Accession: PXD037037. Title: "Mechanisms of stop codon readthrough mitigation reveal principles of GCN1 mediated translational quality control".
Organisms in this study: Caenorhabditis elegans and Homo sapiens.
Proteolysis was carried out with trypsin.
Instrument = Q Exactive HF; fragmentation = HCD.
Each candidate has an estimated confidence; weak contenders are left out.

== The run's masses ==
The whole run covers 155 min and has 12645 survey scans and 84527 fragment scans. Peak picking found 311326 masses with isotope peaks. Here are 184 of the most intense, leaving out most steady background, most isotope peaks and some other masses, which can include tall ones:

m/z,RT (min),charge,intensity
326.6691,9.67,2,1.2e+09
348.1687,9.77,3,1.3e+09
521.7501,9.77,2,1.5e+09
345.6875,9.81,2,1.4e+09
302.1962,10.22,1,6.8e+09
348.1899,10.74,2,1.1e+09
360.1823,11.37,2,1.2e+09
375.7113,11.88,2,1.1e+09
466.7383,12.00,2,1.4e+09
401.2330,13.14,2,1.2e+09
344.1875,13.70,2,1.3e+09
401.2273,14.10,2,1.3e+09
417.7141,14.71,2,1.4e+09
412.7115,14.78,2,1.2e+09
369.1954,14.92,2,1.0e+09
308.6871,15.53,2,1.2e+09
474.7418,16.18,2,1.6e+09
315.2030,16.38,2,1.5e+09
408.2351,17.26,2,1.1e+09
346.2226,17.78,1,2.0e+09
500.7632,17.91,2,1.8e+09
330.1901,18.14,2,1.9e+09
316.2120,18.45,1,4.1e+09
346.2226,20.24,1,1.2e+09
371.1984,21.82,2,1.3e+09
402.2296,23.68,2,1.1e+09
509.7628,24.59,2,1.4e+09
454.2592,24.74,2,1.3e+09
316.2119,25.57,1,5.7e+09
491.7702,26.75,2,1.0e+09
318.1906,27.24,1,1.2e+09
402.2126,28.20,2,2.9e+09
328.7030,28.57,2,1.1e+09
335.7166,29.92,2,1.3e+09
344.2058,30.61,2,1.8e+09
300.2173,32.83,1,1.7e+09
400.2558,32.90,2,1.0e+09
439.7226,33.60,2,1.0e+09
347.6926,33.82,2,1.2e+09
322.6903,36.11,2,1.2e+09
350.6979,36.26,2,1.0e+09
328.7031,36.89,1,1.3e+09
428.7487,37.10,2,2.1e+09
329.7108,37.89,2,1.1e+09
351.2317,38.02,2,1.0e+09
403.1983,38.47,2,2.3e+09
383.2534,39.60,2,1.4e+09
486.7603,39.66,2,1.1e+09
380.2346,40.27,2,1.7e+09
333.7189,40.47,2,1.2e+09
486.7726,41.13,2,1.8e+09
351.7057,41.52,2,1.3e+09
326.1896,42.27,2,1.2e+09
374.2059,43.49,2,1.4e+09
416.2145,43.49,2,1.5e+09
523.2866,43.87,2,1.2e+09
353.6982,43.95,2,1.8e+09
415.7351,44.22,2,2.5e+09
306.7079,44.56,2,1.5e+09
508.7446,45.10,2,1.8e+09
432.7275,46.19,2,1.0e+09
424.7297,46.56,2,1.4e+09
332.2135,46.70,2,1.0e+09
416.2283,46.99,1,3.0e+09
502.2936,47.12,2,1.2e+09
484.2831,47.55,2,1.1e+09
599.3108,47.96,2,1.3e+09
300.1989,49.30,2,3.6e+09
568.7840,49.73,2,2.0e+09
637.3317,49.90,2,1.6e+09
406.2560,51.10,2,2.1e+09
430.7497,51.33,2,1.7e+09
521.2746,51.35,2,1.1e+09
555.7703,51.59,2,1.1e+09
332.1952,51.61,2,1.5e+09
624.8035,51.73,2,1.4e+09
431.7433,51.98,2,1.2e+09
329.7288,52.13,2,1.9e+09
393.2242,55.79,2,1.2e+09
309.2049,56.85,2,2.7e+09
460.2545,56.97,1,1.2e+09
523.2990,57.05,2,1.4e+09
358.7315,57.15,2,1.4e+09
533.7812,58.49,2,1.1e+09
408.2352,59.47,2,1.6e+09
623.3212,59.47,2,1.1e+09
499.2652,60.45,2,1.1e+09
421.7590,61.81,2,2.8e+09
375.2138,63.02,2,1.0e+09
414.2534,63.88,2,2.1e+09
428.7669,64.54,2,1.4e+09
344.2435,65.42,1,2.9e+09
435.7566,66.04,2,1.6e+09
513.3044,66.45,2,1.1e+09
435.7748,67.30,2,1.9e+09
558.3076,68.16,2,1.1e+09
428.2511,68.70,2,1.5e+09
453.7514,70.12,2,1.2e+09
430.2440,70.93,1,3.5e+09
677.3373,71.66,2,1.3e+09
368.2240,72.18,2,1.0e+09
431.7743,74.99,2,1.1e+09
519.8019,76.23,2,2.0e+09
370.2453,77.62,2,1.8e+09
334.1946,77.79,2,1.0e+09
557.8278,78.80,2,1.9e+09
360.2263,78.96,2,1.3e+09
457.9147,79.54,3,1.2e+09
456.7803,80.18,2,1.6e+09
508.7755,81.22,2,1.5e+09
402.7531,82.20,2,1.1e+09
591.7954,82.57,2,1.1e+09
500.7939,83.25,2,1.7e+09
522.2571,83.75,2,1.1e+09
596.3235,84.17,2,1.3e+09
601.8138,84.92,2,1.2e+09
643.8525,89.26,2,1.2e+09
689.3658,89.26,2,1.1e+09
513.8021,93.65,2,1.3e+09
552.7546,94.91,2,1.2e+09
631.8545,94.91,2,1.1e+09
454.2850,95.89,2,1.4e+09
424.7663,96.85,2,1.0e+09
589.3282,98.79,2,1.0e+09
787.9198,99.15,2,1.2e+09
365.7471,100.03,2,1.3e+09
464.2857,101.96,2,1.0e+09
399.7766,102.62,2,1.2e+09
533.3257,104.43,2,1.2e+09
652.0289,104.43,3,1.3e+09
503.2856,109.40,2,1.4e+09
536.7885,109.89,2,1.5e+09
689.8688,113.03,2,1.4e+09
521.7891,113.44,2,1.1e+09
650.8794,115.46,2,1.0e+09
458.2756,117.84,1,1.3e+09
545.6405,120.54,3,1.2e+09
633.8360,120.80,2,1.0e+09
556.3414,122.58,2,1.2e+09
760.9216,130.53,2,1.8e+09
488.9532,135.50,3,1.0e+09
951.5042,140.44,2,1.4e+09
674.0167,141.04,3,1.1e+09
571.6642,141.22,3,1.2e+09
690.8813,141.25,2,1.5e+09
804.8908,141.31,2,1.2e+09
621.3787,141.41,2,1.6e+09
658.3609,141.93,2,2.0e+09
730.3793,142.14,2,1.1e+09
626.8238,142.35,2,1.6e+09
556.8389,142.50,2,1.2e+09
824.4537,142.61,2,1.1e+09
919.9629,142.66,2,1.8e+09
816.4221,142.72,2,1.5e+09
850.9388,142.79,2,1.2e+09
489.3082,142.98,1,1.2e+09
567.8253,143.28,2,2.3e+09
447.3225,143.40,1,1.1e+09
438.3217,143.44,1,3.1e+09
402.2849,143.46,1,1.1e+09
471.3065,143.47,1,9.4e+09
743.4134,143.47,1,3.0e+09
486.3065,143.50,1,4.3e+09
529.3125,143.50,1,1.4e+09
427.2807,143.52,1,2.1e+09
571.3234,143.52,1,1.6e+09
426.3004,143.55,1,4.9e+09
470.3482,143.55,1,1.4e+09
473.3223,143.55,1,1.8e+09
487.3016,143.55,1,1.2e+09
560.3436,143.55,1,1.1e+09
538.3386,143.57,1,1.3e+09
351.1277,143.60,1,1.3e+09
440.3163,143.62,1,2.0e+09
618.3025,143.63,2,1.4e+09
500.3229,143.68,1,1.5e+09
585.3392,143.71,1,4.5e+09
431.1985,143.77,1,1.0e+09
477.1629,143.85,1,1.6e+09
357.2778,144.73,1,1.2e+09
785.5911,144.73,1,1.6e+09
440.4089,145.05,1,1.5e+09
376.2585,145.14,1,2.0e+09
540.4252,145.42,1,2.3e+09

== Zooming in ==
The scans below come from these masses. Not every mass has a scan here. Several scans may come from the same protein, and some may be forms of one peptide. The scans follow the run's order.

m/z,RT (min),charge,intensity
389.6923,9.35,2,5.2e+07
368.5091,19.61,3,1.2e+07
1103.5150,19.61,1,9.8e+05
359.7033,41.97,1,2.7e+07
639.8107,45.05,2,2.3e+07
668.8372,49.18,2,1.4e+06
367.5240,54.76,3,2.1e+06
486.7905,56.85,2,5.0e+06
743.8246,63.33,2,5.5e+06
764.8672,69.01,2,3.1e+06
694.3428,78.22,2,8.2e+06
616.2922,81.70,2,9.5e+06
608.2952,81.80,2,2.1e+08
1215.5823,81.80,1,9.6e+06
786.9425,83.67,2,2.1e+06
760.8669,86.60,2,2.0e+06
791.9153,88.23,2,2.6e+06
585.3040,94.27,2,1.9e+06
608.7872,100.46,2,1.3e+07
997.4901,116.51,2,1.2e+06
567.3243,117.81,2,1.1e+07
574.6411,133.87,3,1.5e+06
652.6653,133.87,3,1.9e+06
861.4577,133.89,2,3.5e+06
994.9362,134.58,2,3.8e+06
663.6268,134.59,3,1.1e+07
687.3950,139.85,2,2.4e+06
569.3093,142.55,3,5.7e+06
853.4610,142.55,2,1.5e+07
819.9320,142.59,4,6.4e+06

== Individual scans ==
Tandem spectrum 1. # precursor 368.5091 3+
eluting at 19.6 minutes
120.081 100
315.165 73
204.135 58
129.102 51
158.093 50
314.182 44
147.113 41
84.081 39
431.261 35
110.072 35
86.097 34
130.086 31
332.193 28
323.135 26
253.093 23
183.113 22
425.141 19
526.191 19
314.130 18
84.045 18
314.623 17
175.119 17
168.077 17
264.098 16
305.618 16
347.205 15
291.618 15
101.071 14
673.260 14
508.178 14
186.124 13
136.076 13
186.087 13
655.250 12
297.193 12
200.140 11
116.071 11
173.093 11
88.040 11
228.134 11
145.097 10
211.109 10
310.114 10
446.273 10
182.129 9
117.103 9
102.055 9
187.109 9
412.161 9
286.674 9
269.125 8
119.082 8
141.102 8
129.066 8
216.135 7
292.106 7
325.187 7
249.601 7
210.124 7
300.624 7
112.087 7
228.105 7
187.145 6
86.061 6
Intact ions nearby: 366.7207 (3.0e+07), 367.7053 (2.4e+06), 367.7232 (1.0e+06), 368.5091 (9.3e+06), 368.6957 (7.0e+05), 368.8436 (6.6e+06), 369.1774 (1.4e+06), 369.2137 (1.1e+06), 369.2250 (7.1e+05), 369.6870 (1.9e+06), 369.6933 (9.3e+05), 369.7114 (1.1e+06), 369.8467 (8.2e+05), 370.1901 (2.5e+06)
Peak annotations:
  84.045 Imm-Q-NH3
  84.081 Imm-K-NH3
  88.040 Imm-D
  101.071 Imm-Q
  110.072 Imm-H
  120.081 Imm-F
  129.102 y_1-H2O
  130.086 y_1-NH3
  147.113 y_1
  158.093 internal-QG-CO
  186.087 internal-QG
  186.124 y_2-H2O
  187.109 y_2-NH3
  200.140 internal-VQ-CO
  204.135 y_2
  216.135 y_4++
  228.134 internal-VQ
  253.093 internal-DH
  292.106 b_3-H2O
  310.114 b_3
  314.182 y_3-H2O
  315.165 y_3-NH3
  332.193 y_3
  425.141 b_4
  431.261 y_4
  508.178 b_5-H2O
  526.191 b_5
  655.250 b_6-H2O
  673.260 b_6
Candidates, best first:
#1 GDHDTFVQGK (prob. 99%)
Source protein: Fatty acid synthase (fasn-1, P91871)

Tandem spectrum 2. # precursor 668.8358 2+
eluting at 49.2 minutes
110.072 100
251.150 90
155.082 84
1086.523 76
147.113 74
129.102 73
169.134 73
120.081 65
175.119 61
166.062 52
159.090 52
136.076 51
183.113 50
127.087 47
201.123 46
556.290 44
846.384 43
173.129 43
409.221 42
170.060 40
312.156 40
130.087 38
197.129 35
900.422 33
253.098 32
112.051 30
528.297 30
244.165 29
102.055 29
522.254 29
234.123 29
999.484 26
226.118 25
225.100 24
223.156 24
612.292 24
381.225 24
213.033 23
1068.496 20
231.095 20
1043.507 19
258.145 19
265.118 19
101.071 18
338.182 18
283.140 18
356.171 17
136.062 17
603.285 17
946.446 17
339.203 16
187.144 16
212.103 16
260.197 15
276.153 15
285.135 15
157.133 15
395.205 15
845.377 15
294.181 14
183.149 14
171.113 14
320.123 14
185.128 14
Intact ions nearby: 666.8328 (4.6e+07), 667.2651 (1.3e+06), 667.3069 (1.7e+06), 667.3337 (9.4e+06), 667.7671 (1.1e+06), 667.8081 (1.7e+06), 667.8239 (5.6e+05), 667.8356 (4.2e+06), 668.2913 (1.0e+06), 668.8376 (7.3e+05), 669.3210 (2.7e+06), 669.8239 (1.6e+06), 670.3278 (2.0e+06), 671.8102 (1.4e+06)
Peak annotations:
  102.055 Imm-E
  110.072 Imm-H
  136.076 Imm-Y
  175.119 y_1
  223.156 a_2
  251.150 b_2
  338.182 b_3
  395.205 y_3
  603.285 y_11-H2O++
  612.292 y_11++
  900.422 y_8
  999.484 b_10
  1086.523 y_10
Candidates, best first:
#1 IHSVGVYGEGYR (prob. 99%)
Source protein: Nidogen (nid-1, Q93791)

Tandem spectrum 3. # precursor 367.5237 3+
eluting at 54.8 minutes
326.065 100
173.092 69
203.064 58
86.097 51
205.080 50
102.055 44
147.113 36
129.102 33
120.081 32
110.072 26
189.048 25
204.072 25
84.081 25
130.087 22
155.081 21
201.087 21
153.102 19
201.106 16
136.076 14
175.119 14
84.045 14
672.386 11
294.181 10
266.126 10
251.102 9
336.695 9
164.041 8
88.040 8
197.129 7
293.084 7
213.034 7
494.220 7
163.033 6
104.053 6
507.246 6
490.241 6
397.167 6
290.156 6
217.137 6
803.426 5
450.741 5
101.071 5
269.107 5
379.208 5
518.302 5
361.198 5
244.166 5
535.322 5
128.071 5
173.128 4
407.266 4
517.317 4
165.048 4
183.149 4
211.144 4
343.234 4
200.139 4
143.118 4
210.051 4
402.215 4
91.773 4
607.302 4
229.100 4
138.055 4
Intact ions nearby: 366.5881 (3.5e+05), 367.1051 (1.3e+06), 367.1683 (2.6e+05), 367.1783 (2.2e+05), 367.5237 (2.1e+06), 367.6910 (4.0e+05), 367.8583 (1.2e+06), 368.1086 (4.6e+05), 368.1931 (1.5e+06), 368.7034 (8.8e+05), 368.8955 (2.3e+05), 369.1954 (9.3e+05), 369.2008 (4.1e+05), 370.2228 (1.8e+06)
Peak annotations:
  84.045 Imm-E-H2O
  84.081 Imm-K-NH3
  86.097 Imm-L/I
  101.071 Imm-Q
  102.055 Imm-E
  104.053 Imm-M
  110.072 Imm-H
  120.081 Imm-F
  129.102 y_1-H2O
  130.087 y_1-NH3
  147.113 y_1
  173.092 a_2
  201.087 b_2
  294.181 y_2
  336.695 y_5++
  379.208 internal-HQL
  397.167 internal-MHQ
  402.215 y_6++
  407.266 y_3
  450.741 y_7++
  494.220 internal-PMHQ
  518.302 y_4-NH3
  535.322 y_4
  607.302 internal-PMHQL
  672.386 y_5
  803.426 y_6
Candidates, best first:
#1 AEPMHQLFK (prob. 99%)
Source protein: PIP-1 (spn-4, G5EF02)

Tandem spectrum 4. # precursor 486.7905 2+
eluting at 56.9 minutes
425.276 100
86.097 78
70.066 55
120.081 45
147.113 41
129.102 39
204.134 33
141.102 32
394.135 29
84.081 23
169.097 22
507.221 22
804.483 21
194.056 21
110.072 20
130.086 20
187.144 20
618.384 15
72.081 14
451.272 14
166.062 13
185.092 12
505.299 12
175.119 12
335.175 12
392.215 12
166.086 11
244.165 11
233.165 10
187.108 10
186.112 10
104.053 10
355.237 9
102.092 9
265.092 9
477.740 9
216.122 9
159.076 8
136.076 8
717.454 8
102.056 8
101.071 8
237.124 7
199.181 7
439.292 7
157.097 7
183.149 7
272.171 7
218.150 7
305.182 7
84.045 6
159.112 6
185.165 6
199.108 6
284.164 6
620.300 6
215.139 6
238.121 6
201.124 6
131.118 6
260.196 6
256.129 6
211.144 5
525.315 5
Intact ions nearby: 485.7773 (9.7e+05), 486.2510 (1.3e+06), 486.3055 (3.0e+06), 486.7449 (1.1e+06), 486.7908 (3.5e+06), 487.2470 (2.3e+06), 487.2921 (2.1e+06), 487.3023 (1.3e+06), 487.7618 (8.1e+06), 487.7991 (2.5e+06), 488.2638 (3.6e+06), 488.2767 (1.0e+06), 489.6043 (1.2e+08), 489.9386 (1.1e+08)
Peak annotations:
  70.066 Imm-P
  72.081 Imm-V
  84.081 Imm-K-NH3
  86.097 Imm-L/I
  129.102 y_1-H2O
  130.086 y_1-NH3
  141.102 a_2
  147.113 y_1
  169.097 b_2
  201.124 y_2-NH3
  218.150 y_2
  238.121 b_3-H2O
  256.129 b_3
  305.182 y_3
  392.215 y_4
  451.272 y_9++
  505.299 y_5
  618.384 y_6
  717.454 y_7
  804.483 y_8
Candidates, best first:
#1 APSVILSSAK (prob. 99%)
Source protein: BPI1 domain-containing protein (CELE_F10D11.6, H9G2Z8)

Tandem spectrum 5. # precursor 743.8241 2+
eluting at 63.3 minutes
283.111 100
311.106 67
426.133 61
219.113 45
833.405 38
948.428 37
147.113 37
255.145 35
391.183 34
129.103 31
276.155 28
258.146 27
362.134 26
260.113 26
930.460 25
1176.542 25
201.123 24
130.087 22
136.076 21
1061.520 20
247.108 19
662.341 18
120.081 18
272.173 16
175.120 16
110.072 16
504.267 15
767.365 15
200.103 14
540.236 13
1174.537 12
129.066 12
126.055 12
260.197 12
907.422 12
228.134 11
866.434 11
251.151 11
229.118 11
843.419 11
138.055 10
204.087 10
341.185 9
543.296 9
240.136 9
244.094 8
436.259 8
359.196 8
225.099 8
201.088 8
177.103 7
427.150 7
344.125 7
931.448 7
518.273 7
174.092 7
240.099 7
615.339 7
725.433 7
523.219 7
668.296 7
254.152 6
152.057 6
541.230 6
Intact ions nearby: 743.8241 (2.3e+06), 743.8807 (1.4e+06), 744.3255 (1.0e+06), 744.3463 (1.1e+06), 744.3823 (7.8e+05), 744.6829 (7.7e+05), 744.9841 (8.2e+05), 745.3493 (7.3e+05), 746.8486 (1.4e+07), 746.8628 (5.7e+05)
Peak annotations:
  129.103 y_1-H2O
  130.087 y_1-NH3
  136.076 Imm-Y
  147.113 y_1
  201.123 internal-DI-CO
  229.118 internal-DI
  247.108 b_2-CH4SO
  258.146 y_2-H2O
  276.155 y_2
  283.111 a_2
  311.106 b_2
  362.134 b_3-CH4SO
  391.183 y_3
  426.133 b_3
  504.267 y_4
  662.341 y_6
  833.405 y_8
  948.428 y_9
  1061.520 y_10
  1176.542 y_11
Candidates, best first:
#1 M(+15.99)YDIDGNGTIDEK (prob. 99%)
Source protein: Neuronal calcium sensor 2 (ncs-2, P36609)

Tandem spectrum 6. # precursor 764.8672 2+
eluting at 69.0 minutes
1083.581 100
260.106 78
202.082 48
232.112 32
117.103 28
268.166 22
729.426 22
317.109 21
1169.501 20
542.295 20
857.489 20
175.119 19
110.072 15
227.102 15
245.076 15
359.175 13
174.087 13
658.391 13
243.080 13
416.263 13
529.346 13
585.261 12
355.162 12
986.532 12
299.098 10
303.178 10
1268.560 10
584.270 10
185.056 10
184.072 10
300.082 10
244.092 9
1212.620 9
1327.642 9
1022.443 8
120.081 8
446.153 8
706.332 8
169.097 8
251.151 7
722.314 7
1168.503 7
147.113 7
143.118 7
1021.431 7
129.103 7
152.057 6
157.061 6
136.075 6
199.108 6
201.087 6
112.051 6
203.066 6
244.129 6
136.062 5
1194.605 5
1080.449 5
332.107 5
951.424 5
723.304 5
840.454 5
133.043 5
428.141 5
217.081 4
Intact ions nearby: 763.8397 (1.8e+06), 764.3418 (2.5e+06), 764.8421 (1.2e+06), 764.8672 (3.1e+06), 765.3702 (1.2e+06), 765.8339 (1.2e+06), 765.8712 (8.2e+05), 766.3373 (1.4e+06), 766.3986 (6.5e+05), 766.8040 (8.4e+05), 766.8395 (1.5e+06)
Peak annotations:
  174.087 a_2
  175.119 y_1
  184.072 b_2-H2O
  185.056 b_2-NH3
  199.108 internal-EP-CO
  201.087 internal-AE
  202.082 b_2
  203.066 internal-SD
  217.081 internal-DE-CO
  227.102 internal-EP
  245.076 internal-DE
  299.098 b_3-H2O
  300.082 b_3-NH3
  303.178 y_2
  317.109 b_3
  332.107 internal-SDE
  355.162 internal-PEQ
  416.263 y_3
  428.141 b_4-H2O
  446.153 b_4
  529.346 y_4
  542.295 y_9++
  658.391 y_5
  729.426 y_6
  840.454 y_7-NH3
  857.489 y_7
  986.532 y_8
  1083.581 y_9
  1194.605 y_10-H2O
  1212.620 y_10
  1327.642 y_11
Candidates, best first:
#1 NSDEPEQAELLQR (prob. 99%)
Source protein: Phospholipid/glycerol acyltransferase domain-containing protein (CELE_Y38C1AA.1, H2KZW7)

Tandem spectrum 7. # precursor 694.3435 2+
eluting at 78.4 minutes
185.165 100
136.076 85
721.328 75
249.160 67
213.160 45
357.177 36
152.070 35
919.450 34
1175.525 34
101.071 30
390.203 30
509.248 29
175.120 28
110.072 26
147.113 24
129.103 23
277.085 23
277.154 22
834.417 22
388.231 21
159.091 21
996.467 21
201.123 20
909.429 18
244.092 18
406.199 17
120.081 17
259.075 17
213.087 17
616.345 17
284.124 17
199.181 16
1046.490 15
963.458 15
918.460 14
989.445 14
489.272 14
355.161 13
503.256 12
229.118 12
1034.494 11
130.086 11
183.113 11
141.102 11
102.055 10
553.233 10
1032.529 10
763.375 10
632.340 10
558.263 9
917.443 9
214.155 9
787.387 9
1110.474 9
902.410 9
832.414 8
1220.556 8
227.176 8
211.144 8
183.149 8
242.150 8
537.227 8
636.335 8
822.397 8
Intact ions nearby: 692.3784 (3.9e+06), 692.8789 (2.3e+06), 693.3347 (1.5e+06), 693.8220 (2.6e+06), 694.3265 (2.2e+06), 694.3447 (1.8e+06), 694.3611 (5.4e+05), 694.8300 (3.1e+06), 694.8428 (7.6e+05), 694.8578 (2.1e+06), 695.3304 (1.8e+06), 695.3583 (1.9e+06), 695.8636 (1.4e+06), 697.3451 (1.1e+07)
Peak annotations:
  110.072 Imm-H
  159.091 Imm-W
  175.120 y_1
  185.165 a_2
  213.160 b_2
  787.387 y_7
  902.410 y_8
  989.445 y_9
  1175.525 y_10
Candidates, best first:
#1 IVWSDMSGHSIR (prob. 90%)
Source protein: Nidogen (nid-1, Q93791)

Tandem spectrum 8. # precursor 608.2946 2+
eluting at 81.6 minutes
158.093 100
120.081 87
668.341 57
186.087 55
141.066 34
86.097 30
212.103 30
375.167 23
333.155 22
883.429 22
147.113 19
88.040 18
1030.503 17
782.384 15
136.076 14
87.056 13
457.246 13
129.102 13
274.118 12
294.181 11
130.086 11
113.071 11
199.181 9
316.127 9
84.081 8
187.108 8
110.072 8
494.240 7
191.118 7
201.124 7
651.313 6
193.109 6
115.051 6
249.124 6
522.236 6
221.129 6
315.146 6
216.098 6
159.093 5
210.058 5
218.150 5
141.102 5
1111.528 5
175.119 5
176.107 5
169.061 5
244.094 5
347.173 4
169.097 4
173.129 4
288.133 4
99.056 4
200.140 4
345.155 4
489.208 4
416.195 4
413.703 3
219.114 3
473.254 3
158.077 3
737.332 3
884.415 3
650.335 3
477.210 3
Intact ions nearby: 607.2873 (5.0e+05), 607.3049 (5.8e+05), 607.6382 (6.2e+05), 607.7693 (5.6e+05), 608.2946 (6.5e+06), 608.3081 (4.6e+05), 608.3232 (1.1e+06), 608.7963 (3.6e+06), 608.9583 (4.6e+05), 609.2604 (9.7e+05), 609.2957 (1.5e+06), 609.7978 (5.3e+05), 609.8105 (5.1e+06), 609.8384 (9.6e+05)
Peak annotations:
  84.081 Imm-K-NH3
  87.056 a_1
  120.081 Imm-F
  129.102 y_1-H2O
  130.086 y_1-NH3
  136.076 Imm-Y
  147.113 y_1
  158.093 a_2
  169.061 b_2-NH3
  186.087 b_2
  191.118 internal-AF-CO
  212.103 internal-NP
  216.098 internal-TN
  219.114 internal-AF
  221.129 internal-FT-CO
  249.124 internal-FT
  294.181 y_2
  315.146 b_3-H2O
  316.127 b_3-NH3
  333.155 b_3
  375.167 internal-PNY
  416.195 b_4-H2O
  457.246 y_3
  489.208 internal-NPNY
  522.236 internal-PNYF
  651.313 y_5-NH3
  668.341 y_5
  782.384 y_6
  883.429 y_7
  1030.503 y_8
Candidates, best first:
#1 NAFTNPNYFK (prob. 99%)
Source protein: Cytochrome b-c1 complex subunit 10 (ucr-11, Q8MXI1)

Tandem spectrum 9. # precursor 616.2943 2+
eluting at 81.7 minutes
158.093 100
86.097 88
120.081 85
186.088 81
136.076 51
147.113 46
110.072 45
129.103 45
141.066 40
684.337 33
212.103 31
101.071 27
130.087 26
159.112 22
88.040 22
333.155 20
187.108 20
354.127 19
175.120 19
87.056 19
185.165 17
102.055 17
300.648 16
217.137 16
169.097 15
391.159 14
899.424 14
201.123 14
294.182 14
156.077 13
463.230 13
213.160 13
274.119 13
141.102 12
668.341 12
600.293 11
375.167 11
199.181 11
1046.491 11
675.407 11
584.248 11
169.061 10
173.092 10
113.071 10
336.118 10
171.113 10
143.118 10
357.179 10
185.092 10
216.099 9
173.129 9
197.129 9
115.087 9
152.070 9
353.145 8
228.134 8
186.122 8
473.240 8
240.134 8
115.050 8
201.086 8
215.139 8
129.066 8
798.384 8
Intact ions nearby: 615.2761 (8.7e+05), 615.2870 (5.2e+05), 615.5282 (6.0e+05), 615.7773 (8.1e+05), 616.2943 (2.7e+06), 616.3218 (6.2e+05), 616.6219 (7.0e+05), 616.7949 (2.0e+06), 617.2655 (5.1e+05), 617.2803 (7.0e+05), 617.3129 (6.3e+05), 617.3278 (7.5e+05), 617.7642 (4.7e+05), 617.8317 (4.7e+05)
Against scan 8, the neutral mass is about 16.00 Da heavier. The peaks in common include scan 8's b_2, b_3, y_1 and y_2. Moved by the same mass: scan 8's y_5 to 684.337, y_6 to 798.384, y_7 to 899.424, y_8 to 1046.491.
Peak annotations:
  87.056 a_1
  120.081 Imm-F
  129.103 y_1-H2O
  130.087 y_1-NH3
  136.076 Imm-Y
  147.113 y_1
  158.093 a_2
  169.061 b_2-NH3
  186.088 b_2
  294.182 y_2
  333.155 b_3
  391.159 internal-P(+15.99)NY
  684.337 y_5
  798.384 y_6
  899.424 y_7
  1046.491 y_8
Candidates, best first:
#1 NAFTNP(+15.99)NYFK (prob. 50%)
Source protein: Cytochrome b-c1 complex subunit 10 (ucr-11, Q8MXI1), if the peptide is right

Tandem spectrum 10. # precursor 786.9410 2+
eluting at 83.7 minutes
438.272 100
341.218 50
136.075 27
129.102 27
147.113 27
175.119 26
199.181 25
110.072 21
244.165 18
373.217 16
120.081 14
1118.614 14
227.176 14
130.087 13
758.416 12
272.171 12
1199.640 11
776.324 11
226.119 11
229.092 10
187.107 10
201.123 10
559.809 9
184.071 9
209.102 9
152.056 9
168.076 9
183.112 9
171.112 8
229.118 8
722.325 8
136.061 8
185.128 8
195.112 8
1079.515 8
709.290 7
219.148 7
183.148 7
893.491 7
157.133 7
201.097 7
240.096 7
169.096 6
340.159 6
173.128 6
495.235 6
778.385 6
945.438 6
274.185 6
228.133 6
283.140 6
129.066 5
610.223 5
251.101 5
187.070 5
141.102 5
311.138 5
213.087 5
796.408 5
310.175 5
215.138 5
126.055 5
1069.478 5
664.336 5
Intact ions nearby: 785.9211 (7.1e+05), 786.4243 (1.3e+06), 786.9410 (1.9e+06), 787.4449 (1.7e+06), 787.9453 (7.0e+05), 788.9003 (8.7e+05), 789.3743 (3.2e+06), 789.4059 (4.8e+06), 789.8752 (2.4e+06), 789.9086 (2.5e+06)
Peak annotations:
  129.102 y_1-H2O
  130.087 y_1-NH3
  147.113 y_1
  199.181 a_2
  227.176 b_2
  244.165 y_2
  340.159 internal-NPQ
  341.218 b_3
  438.272 y_4
  559.809 y_10++
  1118.614 y_10
Candidates, best first:
#1 LINNPQNEVLPPPK (prob. 99%)
Source protein: PIP-1 (spn-4, G5EF02)

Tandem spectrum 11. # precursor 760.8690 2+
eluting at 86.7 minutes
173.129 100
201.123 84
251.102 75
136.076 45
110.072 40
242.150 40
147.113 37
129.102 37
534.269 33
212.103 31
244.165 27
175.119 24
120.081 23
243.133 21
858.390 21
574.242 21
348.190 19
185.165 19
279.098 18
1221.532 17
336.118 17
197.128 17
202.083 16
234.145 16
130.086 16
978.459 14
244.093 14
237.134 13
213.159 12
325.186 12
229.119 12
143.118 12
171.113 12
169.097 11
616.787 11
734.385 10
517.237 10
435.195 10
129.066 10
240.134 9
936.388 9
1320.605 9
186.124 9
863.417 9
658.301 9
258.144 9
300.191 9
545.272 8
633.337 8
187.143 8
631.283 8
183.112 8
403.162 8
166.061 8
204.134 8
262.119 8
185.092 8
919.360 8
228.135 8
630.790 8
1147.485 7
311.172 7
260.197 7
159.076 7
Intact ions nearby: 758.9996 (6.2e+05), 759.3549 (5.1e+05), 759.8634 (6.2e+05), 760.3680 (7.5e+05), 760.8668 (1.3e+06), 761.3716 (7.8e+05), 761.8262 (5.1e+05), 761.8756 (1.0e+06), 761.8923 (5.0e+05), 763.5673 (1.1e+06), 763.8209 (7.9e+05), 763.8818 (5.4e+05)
Peak annotations:
  129.102 y_1-H2O
  130.086 y_1-NH3
  147.113 y_1
  173.129 a_2
  183.112 b_2-H2O
  201.123 b_2
  234.145 y_2
  300.191 b_3
  348.190 y_3
  517.237 y_4-NH3
  534.269 y_4
  633.337 y_5
  658.301 b_6
  734.385 y_6
  863.417 y_7
  978.459 y_8
  1221.532 y_10
  1320.605 y_11
Candidates, best first:
#1 SIVDQDETVWNSK (prob. 99%)
Source protein: GPN-loop GTPase 3 (gex-4, Q9XW68)

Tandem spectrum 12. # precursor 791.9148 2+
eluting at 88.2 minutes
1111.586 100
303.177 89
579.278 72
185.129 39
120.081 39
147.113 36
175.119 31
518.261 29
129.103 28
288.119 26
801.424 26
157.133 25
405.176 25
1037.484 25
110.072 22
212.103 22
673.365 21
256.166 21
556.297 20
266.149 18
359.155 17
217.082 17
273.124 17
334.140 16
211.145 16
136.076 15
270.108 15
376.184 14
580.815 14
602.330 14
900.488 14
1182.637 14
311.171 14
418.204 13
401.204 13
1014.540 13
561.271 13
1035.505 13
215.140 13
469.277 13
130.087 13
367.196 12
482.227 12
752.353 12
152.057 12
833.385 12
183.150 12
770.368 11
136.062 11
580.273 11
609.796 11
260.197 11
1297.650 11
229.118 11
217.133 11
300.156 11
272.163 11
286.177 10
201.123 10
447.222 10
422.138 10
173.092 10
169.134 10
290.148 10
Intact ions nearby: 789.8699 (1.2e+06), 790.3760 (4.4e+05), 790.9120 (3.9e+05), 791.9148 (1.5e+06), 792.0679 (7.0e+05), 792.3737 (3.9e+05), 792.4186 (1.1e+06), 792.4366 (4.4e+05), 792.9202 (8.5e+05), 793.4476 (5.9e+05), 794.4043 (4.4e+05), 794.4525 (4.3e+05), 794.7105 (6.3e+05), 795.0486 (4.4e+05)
Peak annotations:
  157.133 a_2
  175.119 y_1
  185.129 b_2
  256.166 internal-AAI
  270.108 internal-ATD-H2O
  286.177 b_3
  288.119 internal-ATD
  300.156 internal-AID
  303.177 y_2
  311.171 internal-PNV
  359.155 internal-ATDA
  401.204 b_4
  418.204 y_3
  556.297 y_10++
  602.330 y_5
  673.365 y_6
  801.424 y_7
  900.488 y_8
  1014.540 y_9
  1035.505 b_11-NH3
  1111.586 y_10
  1182.637 y_11
  1297.650 y_12
Candidates, best first:
#1 LATDAPNVQAAIDQR (prob. 99%)
Source protein: Multidrug resistance protein pgp-3 (pgp-3, P34713)

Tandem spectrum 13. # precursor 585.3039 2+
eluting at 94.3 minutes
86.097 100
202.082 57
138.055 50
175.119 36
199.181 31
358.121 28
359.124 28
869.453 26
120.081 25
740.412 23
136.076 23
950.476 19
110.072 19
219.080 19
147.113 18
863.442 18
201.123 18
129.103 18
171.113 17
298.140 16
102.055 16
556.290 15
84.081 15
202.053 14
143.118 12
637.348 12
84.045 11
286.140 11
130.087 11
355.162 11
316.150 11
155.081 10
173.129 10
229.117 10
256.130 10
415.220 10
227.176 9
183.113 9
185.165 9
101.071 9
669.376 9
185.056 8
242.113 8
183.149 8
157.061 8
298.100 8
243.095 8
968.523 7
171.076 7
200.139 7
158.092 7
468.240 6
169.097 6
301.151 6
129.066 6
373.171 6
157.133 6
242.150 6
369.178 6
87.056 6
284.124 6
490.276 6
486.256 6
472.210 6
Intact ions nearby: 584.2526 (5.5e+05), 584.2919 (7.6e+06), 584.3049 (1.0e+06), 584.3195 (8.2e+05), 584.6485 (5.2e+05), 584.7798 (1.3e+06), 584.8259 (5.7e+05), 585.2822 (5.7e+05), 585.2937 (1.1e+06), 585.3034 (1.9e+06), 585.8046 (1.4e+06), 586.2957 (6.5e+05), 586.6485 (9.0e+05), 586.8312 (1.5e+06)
Peak annotations:
  84.045 Imm-E-H2O
  86.097 Imm-L/I
  87.056 Imm-N
  102.055 Imm-E
  120.081 Imm-F
  136.076 Imm-Y
  158.092 y_1-NH3
  175.119 y_1
  185.056 b_2-NH3
  202.082 b_2
  284.124 b_3-NH3
  301.151 b_3
  556.290 y_4
  669.376 y_5
  740.412 y_6
  869.453 y_7
  968.523 y_8
Candidates, best first:
#1 SNVEAIAFYR (prob. 99%)
Source protein: ATP-binding cassette sub-family D member 4 (pmp-3, F5GUC6)

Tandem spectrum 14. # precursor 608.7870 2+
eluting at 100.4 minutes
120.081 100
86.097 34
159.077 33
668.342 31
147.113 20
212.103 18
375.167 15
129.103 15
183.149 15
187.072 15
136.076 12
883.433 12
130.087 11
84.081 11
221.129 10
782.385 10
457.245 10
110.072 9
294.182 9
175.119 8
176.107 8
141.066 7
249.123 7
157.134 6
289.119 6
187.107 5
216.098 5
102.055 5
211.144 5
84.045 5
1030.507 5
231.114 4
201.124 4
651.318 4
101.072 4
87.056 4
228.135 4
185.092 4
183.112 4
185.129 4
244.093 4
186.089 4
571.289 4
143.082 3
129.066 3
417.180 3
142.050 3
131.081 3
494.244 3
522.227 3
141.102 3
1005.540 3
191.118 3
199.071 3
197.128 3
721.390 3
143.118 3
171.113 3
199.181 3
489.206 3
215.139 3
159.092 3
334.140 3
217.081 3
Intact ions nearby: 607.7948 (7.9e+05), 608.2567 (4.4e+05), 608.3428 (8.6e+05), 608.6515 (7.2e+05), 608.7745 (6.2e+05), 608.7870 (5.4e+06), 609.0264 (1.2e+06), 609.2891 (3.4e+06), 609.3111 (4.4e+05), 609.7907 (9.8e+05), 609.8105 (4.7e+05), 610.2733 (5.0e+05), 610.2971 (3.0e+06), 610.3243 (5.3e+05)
Compared with scan 8, this peptide measures about 0.98 Da heavier. Recurring here: that scan's y_1, y_2, y_3, y_5, y_6, y_7 and y_8. Shifted by that mass: that scan's b_2 to 187.072, b_3 to 334.140.
Peak annotations:
  84.081 Imm-K-NH3
  87.056 Imm-N
  120.081 Imm-F
  129.103 y_1-H2O
  130.087 y_1-NH3
  136.076 Imm-Y
  147.113 y_1
  159.077 a_2
  187.072 b_2
  212.103 internal-NP
  216.098 internal-TN
  221.129 internal-FT-CO
  231.114 internal-FT-H2O
  249.123 internal-FT
  294.182 y_2
  334.140 b_3
  375.167 internal-PNY
  417.180 b_4-H2O
  457.245 y_3
  571.289 y_4
  651.318 y_5-NH3
  668.342 y_5
  782.385 y_6
  883.433 y_7
  1030.507 y_8
Candidates, best first:
#1 N(+0.98)AFTNPNYFK (prob. 98%)
Source protein: Cytochrome b-c1 complex subunit 10 (ucr-11, Q8MXI1)

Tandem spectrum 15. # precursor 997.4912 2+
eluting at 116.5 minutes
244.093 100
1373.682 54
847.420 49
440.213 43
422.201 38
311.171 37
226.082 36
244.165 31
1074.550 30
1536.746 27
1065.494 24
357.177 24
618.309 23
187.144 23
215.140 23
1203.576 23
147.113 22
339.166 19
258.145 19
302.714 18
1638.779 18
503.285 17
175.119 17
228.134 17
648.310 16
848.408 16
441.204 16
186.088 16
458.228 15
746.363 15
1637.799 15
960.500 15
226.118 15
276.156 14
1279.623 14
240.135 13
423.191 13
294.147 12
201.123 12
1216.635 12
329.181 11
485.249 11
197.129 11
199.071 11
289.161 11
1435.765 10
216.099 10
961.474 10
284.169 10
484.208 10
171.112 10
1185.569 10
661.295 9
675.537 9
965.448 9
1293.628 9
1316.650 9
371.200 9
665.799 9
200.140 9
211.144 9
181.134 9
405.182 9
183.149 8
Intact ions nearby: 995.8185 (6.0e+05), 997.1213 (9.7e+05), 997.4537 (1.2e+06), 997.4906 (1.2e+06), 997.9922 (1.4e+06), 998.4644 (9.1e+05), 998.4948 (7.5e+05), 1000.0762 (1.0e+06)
Peak annotations:
  147.113 y_1
  171.112 internal-GL
  187.144 internal-IT-CO
  197.129 internal-IT-H2O
  200.140 internal-NI-CO
  215.140 internal-IT
  216.099 a_2
  226.082 b_2-H2O
  228.134 internal-NI
  244.093 b_2
  258.145 y_2-H2O
  276.156 y_2
  329.181 a_3
  339.166 b_3-H2O
  357.177 b_3
  440.213 b_4-H2O
  441.204 b_4-NH3
  458.228 b_4
  503.285 y_4
  618.309 y_5
  661.295 b_6-NH3
  746.363 y_6
  847.420 y_7
  960.500 y_8
  1074.550 y_9
  1185.569 y_10-H2O
  1203.576 y_10
  1316.650 y_11
  1373.682 y_12
  1536.746 y_13
  1637.799 y_14
Candidates, best first:
#1 ENITYGLENITQDQVEK (prob. 99%)
Source protein: Multidrug resistance protein pgp-3 (pgp-3, P34713)

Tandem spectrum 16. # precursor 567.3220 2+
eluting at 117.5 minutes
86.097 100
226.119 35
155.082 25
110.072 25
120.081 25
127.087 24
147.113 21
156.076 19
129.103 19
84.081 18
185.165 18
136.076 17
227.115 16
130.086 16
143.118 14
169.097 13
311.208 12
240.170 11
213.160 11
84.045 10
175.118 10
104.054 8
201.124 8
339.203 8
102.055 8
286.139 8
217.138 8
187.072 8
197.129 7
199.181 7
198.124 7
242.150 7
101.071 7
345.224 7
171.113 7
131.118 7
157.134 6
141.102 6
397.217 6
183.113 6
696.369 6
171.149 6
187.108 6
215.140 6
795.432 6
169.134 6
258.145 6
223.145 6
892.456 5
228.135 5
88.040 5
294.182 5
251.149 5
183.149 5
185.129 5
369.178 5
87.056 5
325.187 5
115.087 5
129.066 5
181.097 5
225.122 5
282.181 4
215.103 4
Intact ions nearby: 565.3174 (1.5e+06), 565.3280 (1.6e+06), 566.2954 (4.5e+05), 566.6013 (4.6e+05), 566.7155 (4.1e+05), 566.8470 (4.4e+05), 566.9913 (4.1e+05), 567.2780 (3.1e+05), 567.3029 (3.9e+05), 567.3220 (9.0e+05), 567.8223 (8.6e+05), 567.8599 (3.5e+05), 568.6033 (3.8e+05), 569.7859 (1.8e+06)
Peak annotations:
  86.097 Imm-L/I
  88.040 Imm-D
  110.072 Imm-H
  127.087 a_2
  155.082 b_2
  156.076 y_1
  198.124 a_3
  226.119 b_3
  227.115 y_2
  242.150 internal-AIG
  282.181 internal-PAL
  286.139 internal-VDA
  311.208 a_4
  339.203 b_4
  397.217 y_4
  696.369 y_7
  795.432 y_8
Candidates, best first:
#1 GPALVDAIGIAH (prob. 99%)
Source protein: Probable S-adenosylmethionine synthase 5 (sams-5, Q27522)

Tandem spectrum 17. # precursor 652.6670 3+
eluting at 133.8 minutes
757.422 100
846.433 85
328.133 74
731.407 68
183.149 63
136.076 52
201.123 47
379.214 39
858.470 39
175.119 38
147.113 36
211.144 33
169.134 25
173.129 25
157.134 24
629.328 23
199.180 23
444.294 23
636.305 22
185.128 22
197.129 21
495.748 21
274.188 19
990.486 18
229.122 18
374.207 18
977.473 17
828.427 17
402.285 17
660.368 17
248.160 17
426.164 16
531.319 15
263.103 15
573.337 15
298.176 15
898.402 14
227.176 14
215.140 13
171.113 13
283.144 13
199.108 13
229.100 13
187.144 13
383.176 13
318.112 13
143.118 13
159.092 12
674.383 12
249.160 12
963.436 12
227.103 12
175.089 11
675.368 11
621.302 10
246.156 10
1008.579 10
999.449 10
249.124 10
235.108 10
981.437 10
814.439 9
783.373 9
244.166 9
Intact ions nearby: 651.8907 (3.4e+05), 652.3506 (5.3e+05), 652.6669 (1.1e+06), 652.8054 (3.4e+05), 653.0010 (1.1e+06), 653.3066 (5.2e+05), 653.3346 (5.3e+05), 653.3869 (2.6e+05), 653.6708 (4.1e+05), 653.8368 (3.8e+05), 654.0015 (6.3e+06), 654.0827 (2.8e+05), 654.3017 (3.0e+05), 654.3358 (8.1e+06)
Peak annotations:
  136.076 Imm-Y
  147.113 y_1
  183.149 a_2
  211.144 b_2
  298.176 internal-VTP
  374.207 b_3
  379.214 y_6++
  402.285 y_3
  426.164 internal-YFD
  531.319 y_4
  636.305 b_5
  660.368 y_5
  757.422 y_6
  783.373 b_6
  858.470 y_7
  898.402 b_7
  981.437 b_8-H2O
  999.449 b_8
Candidates, best first:
#1 PIYFDFDTVTPEEVRK (prob. 99%)
Source protein: Phospholipid/glycerol acyltransferase domain-containing protein (CELE_Y38C1AA.1, H2KZW7)

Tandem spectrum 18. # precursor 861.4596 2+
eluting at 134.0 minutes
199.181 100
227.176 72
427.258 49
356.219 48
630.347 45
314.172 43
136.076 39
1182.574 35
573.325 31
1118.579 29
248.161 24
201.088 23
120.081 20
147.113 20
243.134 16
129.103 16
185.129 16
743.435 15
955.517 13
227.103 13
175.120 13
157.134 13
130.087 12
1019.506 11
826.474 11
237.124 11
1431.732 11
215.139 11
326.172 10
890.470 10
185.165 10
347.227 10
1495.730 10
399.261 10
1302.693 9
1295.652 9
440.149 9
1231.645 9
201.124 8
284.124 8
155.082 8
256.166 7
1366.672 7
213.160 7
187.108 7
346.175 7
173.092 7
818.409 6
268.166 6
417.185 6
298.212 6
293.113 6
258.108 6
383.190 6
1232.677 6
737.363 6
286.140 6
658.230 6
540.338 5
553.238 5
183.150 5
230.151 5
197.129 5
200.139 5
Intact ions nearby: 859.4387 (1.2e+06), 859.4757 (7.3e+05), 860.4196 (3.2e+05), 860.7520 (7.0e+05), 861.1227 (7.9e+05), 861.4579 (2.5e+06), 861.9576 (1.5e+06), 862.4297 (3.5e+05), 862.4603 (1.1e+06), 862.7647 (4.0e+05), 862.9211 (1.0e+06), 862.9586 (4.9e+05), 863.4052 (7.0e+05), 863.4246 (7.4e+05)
Peak annotations:
  129.103 y_1-H2O
  130.087 y_1-NH3
  136.076 Imm-Y
  147.113 y_1
  155.082 internal-GP
  157.134 internal-AI-CO
  173.092 internal-EA-CO
  185.129 internal-AI
  199.181 a_2
  201.088 internal-EA
  201.124 internal-VT
  215.139 internal-IE-CO
  227.103 internal-PE
  227.176 b_2
  230.151 y_2-H2O
  243.134 internal-IE
  248.161 y_2
  268.166 internal-LGP
  284.124 internal-GPE
  293.113 internal-YE
  314.172 internal-IEA
  326.172 internal-PEV
  347.227 y_3
  356.219 b_3
  383.190 internal-GPEV
  399.261 a_4
  427.258 b_4
  440.149 internal-YEM(+15.99)
  540.338 b_5
  573.325 y_5
  630.347 y_6
  743.435 y_7
  890.470 y_8
  1019.506 y_9
  1118.579 y_10-CH4SO
  1182.574 y_10
  1295.652 y_11
  1302.693 y_12-CH4SO
  1431.732 y_13-CH4SO
  1495.730 y_13
Candidates, best first:
#1 IIEAIYEM(+15.99)LGPEVTK (prob. 99%)
Source protein: Neuronal calcium sensor 2 (ncs-2, P36609)

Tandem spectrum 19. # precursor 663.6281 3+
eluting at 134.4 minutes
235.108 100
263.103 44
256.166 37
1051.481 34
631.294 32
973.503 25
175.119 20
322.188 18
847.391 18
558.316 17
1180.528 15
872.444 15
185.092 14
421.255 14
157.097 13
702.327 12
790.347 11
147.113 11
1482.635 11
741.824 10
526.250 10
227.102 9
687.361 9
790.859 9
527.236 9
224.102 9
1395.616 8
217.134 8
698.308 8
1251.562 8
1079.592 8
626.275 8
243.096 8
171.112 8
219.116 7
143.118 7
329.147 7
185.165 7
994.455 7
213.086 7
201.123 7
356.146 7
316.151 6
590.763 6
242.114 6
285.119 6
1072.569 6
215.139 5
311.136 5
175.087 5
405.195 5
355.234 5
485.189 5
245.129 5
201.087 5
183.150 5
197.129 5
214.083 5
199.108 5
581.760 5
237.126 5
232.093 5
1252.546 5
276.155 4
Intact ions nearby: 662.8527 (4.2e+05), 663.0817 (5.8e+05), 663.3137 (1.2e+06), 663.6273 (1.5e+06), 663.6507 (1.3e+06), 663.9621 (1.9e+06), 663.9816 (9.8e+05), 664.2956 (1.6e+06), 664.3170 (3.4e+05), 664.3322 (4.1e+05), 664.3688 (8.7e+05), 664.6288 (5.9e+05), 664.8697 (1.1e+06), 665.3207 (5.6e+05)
Peak annotations:
  157.097 internal-PS-CO
  175.119 y_1
  185.092 internal-PS
  201.087 internal-AE
  214.083 internal-SGS-H2O
  217.134 internal-FP-CO
  224.102 internal-PSG-H2O
  232.093 internal-SGS
  235.108 a_2
  242.114 internal-PSG
  245.129 internal-FP
  263.103 b_2
  322.188 y_2
  329.147 internal-PSGS
  421.255 y_3
  526.250 y_8++
  527.236 y_14+++
  558.316 y_4
  581.760 y_9-H2O++
  590.763 y_9++
  626.275 y_10++
  687.361 y_5
  698.308 y_12++
  741.824 y_13++
  790.347 y_14++
  847.391 y_6
  994.455 y_7
  1051.481 y_8
  1180.528 y_9
  1251.562 y_10
  1395.616 y_12
  1482.635 y_13
Candidates, best first:
#1 DFFPSGSAEGFC(+57.02)EHVFR (prob. 99%)
Source protein: Neuronal calcium sensor 2 (ncs-2, P36609)

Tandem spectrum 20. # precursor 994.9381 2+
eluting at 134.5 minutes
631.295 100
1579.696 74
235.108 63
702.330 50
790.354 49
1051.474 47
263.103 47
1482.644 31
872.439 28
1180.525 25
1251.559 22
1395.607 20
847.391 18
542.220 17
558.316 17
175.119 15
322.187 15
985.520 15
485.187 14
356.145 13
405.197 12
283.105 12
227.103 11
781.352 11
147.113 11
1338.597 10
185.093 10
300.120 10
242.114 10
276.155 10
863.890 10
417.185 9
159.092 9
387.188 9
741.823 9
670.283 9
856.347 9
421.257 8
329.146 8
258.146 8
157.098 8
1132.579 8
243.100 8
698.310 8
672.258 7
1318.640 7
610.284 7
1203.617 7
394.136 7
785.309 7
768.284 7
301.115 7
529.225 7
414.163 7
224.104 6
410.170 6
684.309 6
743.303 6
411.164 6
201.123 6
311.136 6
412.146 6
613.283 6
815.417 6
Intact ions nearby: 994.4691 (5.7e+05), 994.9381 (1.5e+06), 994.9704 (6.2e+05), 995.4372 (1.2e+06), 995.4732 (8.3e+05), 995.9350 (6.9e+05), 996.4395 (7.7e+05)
Same neutral mass as scan 19, at another charge and at about the same time. Recurring here: that scan's y_8, y_9, y_10, y_12, y_12++, y_13, y_13++ and y_14++.
Peak annotations:
  157.098 internal-PS-CO
  175.119 y_1
  185.093 internal-PS
  224.104 internal-PSG-H2O
  235.108 a_2
  242.114 internal-PSG
  263.103 b_2
  322.187 y_2
  329.146 internal-PSGS
  410.170 b_3
  421.257 y_3
  529.225 internal-PSGSAE
  558.316 y_4
  698.310 y_12++
  741.823 y_13++
  781.352 y_14-H2O++
  790.354 y_14++
  847.391 y_6
  863.890 y_15++
  1051.474 y_8
  1180.525 y_9
  1251.559 y_10
  1338.597 y_11
  1395.607 y_12
  1482.644 y_13
  1579.696 y_14
Candidates, best first:
#1 DFFPSGSAEGFC(+57.02)EHVFR (prob. 99%)
Source protein: Neuronal calcium sensor 2 (ncs-2, P36609)

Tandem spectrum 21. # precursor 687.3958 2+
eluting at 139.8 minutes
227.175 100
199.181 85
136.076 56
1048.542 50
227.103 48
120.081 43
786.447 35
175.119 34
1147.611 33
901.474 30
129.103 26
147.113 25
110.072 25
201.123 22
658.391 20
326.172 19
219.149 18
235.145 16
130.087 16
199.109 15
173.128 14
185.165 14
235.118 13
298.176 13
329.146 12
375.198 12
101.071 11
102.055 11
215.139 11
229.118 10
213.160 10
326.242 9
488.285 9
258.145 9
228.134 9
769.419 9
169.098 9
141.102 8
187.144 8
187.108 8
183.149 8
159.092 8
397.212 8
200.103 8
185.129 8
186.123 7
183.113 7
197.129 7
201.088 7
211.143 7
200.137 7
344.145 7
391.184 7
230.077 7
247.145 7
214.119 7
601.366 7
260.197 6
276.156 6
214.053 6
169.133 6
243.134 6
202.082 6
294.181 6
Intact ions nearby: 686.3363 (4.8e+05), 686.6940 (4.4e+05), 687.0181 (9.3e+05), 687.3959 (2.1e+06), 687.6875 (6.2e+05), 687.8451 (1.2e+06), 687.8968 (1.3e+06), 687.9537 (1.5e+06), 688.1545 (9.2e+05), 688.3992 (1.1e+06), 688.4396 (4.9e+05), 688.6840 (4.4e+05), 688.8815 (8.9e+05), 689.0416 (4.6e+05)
Peak annotations:
  101.071 Imm-Q
  102.055 Imm-E
  120.081 Imm-F
  175.119 y_1
  185.129 internal-IA
  185.165 internal-LV-CO
  199.181 a_2
  201.088 internal-AE
  213.160 internal-LV
  219.149 internal-VF-CO
  227.175 b_2
  247.145 internal-VF
  326.242 b_3
  375.198 y_3
  488.285 y_4
  601.366 y_5
  658.391 y_6
  769.419 y_7-NH3
  786.447 y_7
  901.474 y_8
  1048.542 y_9
  1147.611 y_10
Candidates, best first:
#1 ILVFDQGLIAER (prob. 99%)
Source protein: Multidrug resistance protein pgp-3 (pgp-3, P34713)

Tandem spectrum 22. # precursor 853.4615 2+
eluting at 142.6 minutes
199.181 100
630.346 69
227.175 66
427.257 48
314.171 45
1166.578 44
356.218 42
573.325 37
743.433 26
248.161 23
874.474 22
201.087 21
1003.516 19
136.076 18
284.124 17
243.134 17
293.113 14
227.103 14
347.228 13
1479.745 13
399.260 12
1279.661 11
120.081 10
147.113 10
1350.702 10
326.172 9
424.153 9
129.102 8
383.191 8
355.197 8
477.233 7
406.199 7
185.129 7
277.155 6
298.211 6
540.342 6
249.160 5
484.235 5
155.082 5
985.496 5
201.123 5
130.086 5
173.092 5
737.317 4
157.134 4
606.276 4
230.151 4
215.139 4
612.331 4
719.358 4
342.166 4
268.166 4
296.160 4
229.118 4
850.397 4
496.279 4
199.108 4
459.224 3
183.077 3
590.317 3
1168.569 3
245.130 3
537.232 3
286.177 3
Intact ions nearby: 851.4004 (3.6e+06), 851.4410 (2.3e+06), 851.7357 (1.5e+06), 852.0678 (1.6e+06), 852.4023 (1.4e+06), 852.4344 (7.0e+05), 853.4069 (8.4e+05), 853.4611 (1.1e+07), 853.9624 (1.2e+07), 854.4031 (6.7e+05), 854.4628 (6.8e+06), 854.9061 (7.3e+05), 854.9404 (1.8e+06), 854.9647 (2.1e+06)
Relative to scan 18, this peptide measures about 16.00 Da lighter. Recurring here: that scan's b_4, b_5, y_1, y_2, y_3, y_5, y_6 and y_7. Moved by the same mass: that scan's y_8 to 874.474, y_9 to 1003.516, y_10 to 1166.578, y_11 to 1279.661, y_13 to 1479.745.
Peak annotations:
  129.102 y_1-H2O
  130.086 y_1-NH3
  136.076 Imm-Y
  147.113 y_1
  155.082 internal-GP
  157.134 internal-AI-CO
  173.092 internal-EA-CO
  183.077 internal-EA-H2O
  185.129 internal-AI
  199.108 internal-PE-CO
  199.181 a_2
  201.087 internal-EA
  201.123 internal-VT
  215.139 internal-IE-CO
  227.103 internal-PE
  227.175 b_2
  229.118 internal-EV
  230.151 y_2-H2O
  243.134 internal-IE
  245.130 internal-ML
  248.161 y_2
  249.160 internal-IY-CO
  268.166 internal-LGP
  277.155 internal-IY
  284.124 internal-GPE
  293.113 internal-YE
  296.160 internal-IEA-H2O
  314.171 internal-IEA
  326.172 internal-PEV
  347.228 y_3
  356.218 b_3
  383.191 internal-GPEV
  399.260 a_4
  406.199 internal-IYE
  424.153 internal-YEM
  427.257 b_4
  477.233 internal-EAIY
  540.342 b_5
  573.325 y_5
  612.331 y_6-H2O
  630.346 y_6
  743.433 y_7
  874.474 y_8
  985.496 y_9-H2O
  1003.516 y_9
  1166.578 y_10
  1279.661 y_11
  1350.702 y_12
  1479.745 y_13
Candidates, best first:
#1 IIEAIYEMLGPEVTK (prob. 99%)
Source protein: Neuronal calcium sensor 2 (ncs-2, P36609)

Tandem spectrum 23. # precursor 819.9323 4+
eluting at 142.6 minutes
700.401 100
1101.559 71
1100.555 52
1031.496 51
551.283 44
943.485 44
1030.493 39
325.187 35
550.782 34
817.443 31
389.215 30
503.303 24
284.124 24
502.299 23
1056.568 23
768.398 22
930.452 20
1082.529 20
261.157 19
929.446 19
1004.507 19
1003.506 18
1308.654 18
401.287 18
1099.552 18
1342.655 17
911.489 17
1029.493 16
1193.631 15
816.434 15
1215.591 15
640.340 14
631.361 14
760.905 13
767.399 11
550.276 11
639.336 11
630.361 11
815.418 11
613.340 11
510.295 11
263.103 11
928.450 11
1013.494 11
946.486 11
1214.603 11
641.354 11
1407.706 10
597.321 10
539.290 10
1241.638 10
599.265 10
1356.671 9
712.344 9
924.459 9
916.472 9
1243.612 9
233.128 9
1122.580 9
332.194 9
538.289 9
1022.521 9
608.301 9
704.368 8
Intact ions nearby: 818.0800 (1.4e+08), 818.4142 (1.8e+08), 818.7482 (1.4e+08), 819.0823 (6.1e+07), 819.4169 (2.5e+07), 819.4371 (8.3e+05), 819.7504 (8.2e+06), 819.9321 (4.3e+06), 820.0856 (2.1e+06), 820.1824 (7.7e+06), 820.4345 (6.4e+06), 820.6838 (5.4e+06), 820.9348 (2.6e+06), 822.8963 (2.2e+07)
Peak annotations:
  284.124 internal-ADP
  401.287 y_3
  510.295 b_5-H2O
  597.321 y_11++
  700.401 y_6
  704.368 y_13++
  760.905 y_14++
  815.418 y_7
  817.443 y_15++
  911.489 y_17++
  924.459 b_9
  943.485 y_9
  1056.568 y_10
  1082.529 b_11
  1193.631 y_11
  1308.654 y_12
  1342.655 b_13
  1407.706 y_13
Candidates, best first:
#1 VLLDSMHGATGPYISTILVDHLGADPSDLLR (prob. 90%)
Source protein: phosphoglucomutase (alpha-D-glucose-1,6-bisphosphate-dependent) (pgm-1, Q21742)

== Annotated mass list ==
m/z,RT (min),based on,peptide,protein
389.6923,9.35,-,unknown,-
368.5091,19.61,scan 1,GDHDTFVQGK,fasn-1
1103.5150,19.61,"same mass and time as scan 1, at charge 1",GDHDTFVQGK,fasn-1
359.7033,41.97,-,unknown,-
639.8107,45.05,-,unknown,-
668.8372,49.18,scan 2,IHSVGVYGEGYR,nid-1
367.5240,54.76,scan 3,AEPMHQLFK,spn-4
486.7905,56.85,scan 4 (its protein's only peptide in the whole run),APSVILSSAK,BPI1 domain-containing protein (H9G2Z8) (rests on one peptide)
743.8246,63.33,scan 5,M(+15.99)YDIDGNGTIDEK,ncs-2
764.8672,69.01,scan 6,NSDEPEQAELLQR,Phospholipid/glycerol acyltransferase domain-containing protein (H2KZW7)
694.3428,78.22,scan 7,IVWSDMSGHSIR,nid-1
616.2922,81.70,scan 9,NAFTNP(+15.99)NYFK (uncertain),"ucr-11, if the peptide is right"
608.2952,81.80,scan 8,NAFTNPNYFK,ucr-11
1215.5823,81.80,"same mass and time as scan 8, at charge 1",NAFTNPNYFK,ucr-11
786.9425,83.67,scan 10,LINNPQNEVLPPPK,spn-4
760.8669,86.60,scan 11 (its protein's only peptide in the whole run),SIVDQDETVWNSK,gex-4 (rests on one peptide)
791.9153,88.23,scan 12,LATDAPNVQAAIDQR,pgp-3
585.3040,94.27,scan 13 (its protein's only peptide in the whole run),SNVEAIAFYR,pmp-3 (rests on one peptide)
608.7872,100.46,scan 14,N(+0.98)AFTNPNYFK,ucr-11
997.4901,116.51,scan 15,ENITYGLENITQDQVEK,pgp-3
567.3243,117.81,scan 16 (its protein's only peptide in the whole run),GPALVDAIGIAH,sams-5 (rests on one peptide)
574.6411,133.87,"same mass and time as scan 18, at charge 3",IIEAIYEM(+15.99)LGPEVTK,ncs-2
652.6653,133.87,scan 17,PIYFDFDTVTPEEVRK,Phospholipid/glycerol acyltransferase domain-containing protein (H2KZW7)
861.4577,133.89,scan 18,IIEAIYEM(+15.99)LGPEVTK,ncs-2
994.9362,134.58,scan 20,DFFPSGSAEGFC(+57.02)EHVFR,ncs-2
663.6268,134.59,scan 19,DFFPSGSAEGFC(+57.02)EHVFR,ncs-2
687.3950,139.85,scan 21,ILVFDQGLIAER,pgp-3
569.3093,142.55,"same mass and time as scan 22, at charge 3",IIEAIYEMLGPEVTK,ncs-2
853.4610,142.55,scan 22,IIEAIYEMLGPEVTK,ncs-2
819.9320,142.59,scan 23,VLLDSMHGATGPYISTILVDHLGADPSDLLR,pgm-1

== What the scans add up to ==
- Scans 2 and 7: 2 peptides of Nidogen (nid-1, Q93791). These scans cover residues 1331-1342 and 1513-1524 of its 1584 residues.
- Scans 3 and 10: 2 peptides of PIP-1 (spn-4, G5EF02). These scans cover residues 132-145 and 159-167 of its 351 residues.
- Scans 5, 18, 19, 20 and 22: 3 peptides of Neuronal calcium sensor 2 (ncs-2, P36609). These scans cover residues 56-72, 109-121 and 126-140 of its 190 residues.
- Scans 6 and 17: 2 peptides of Phospholipid/glycerol acyltransferase domain-containing protein (CELE_Y38C1AA.1, H2KZW7). These scans cover residues 285-300 and 337-349 of its 387 residues.
- Scans 12, 15 and 21: 3 peptides of Multidrug resistance protein pgp-3 (pgp-3, P34713). These scans cover residues 582-593, 813-827 and 1123-1139 of its 1268 residues.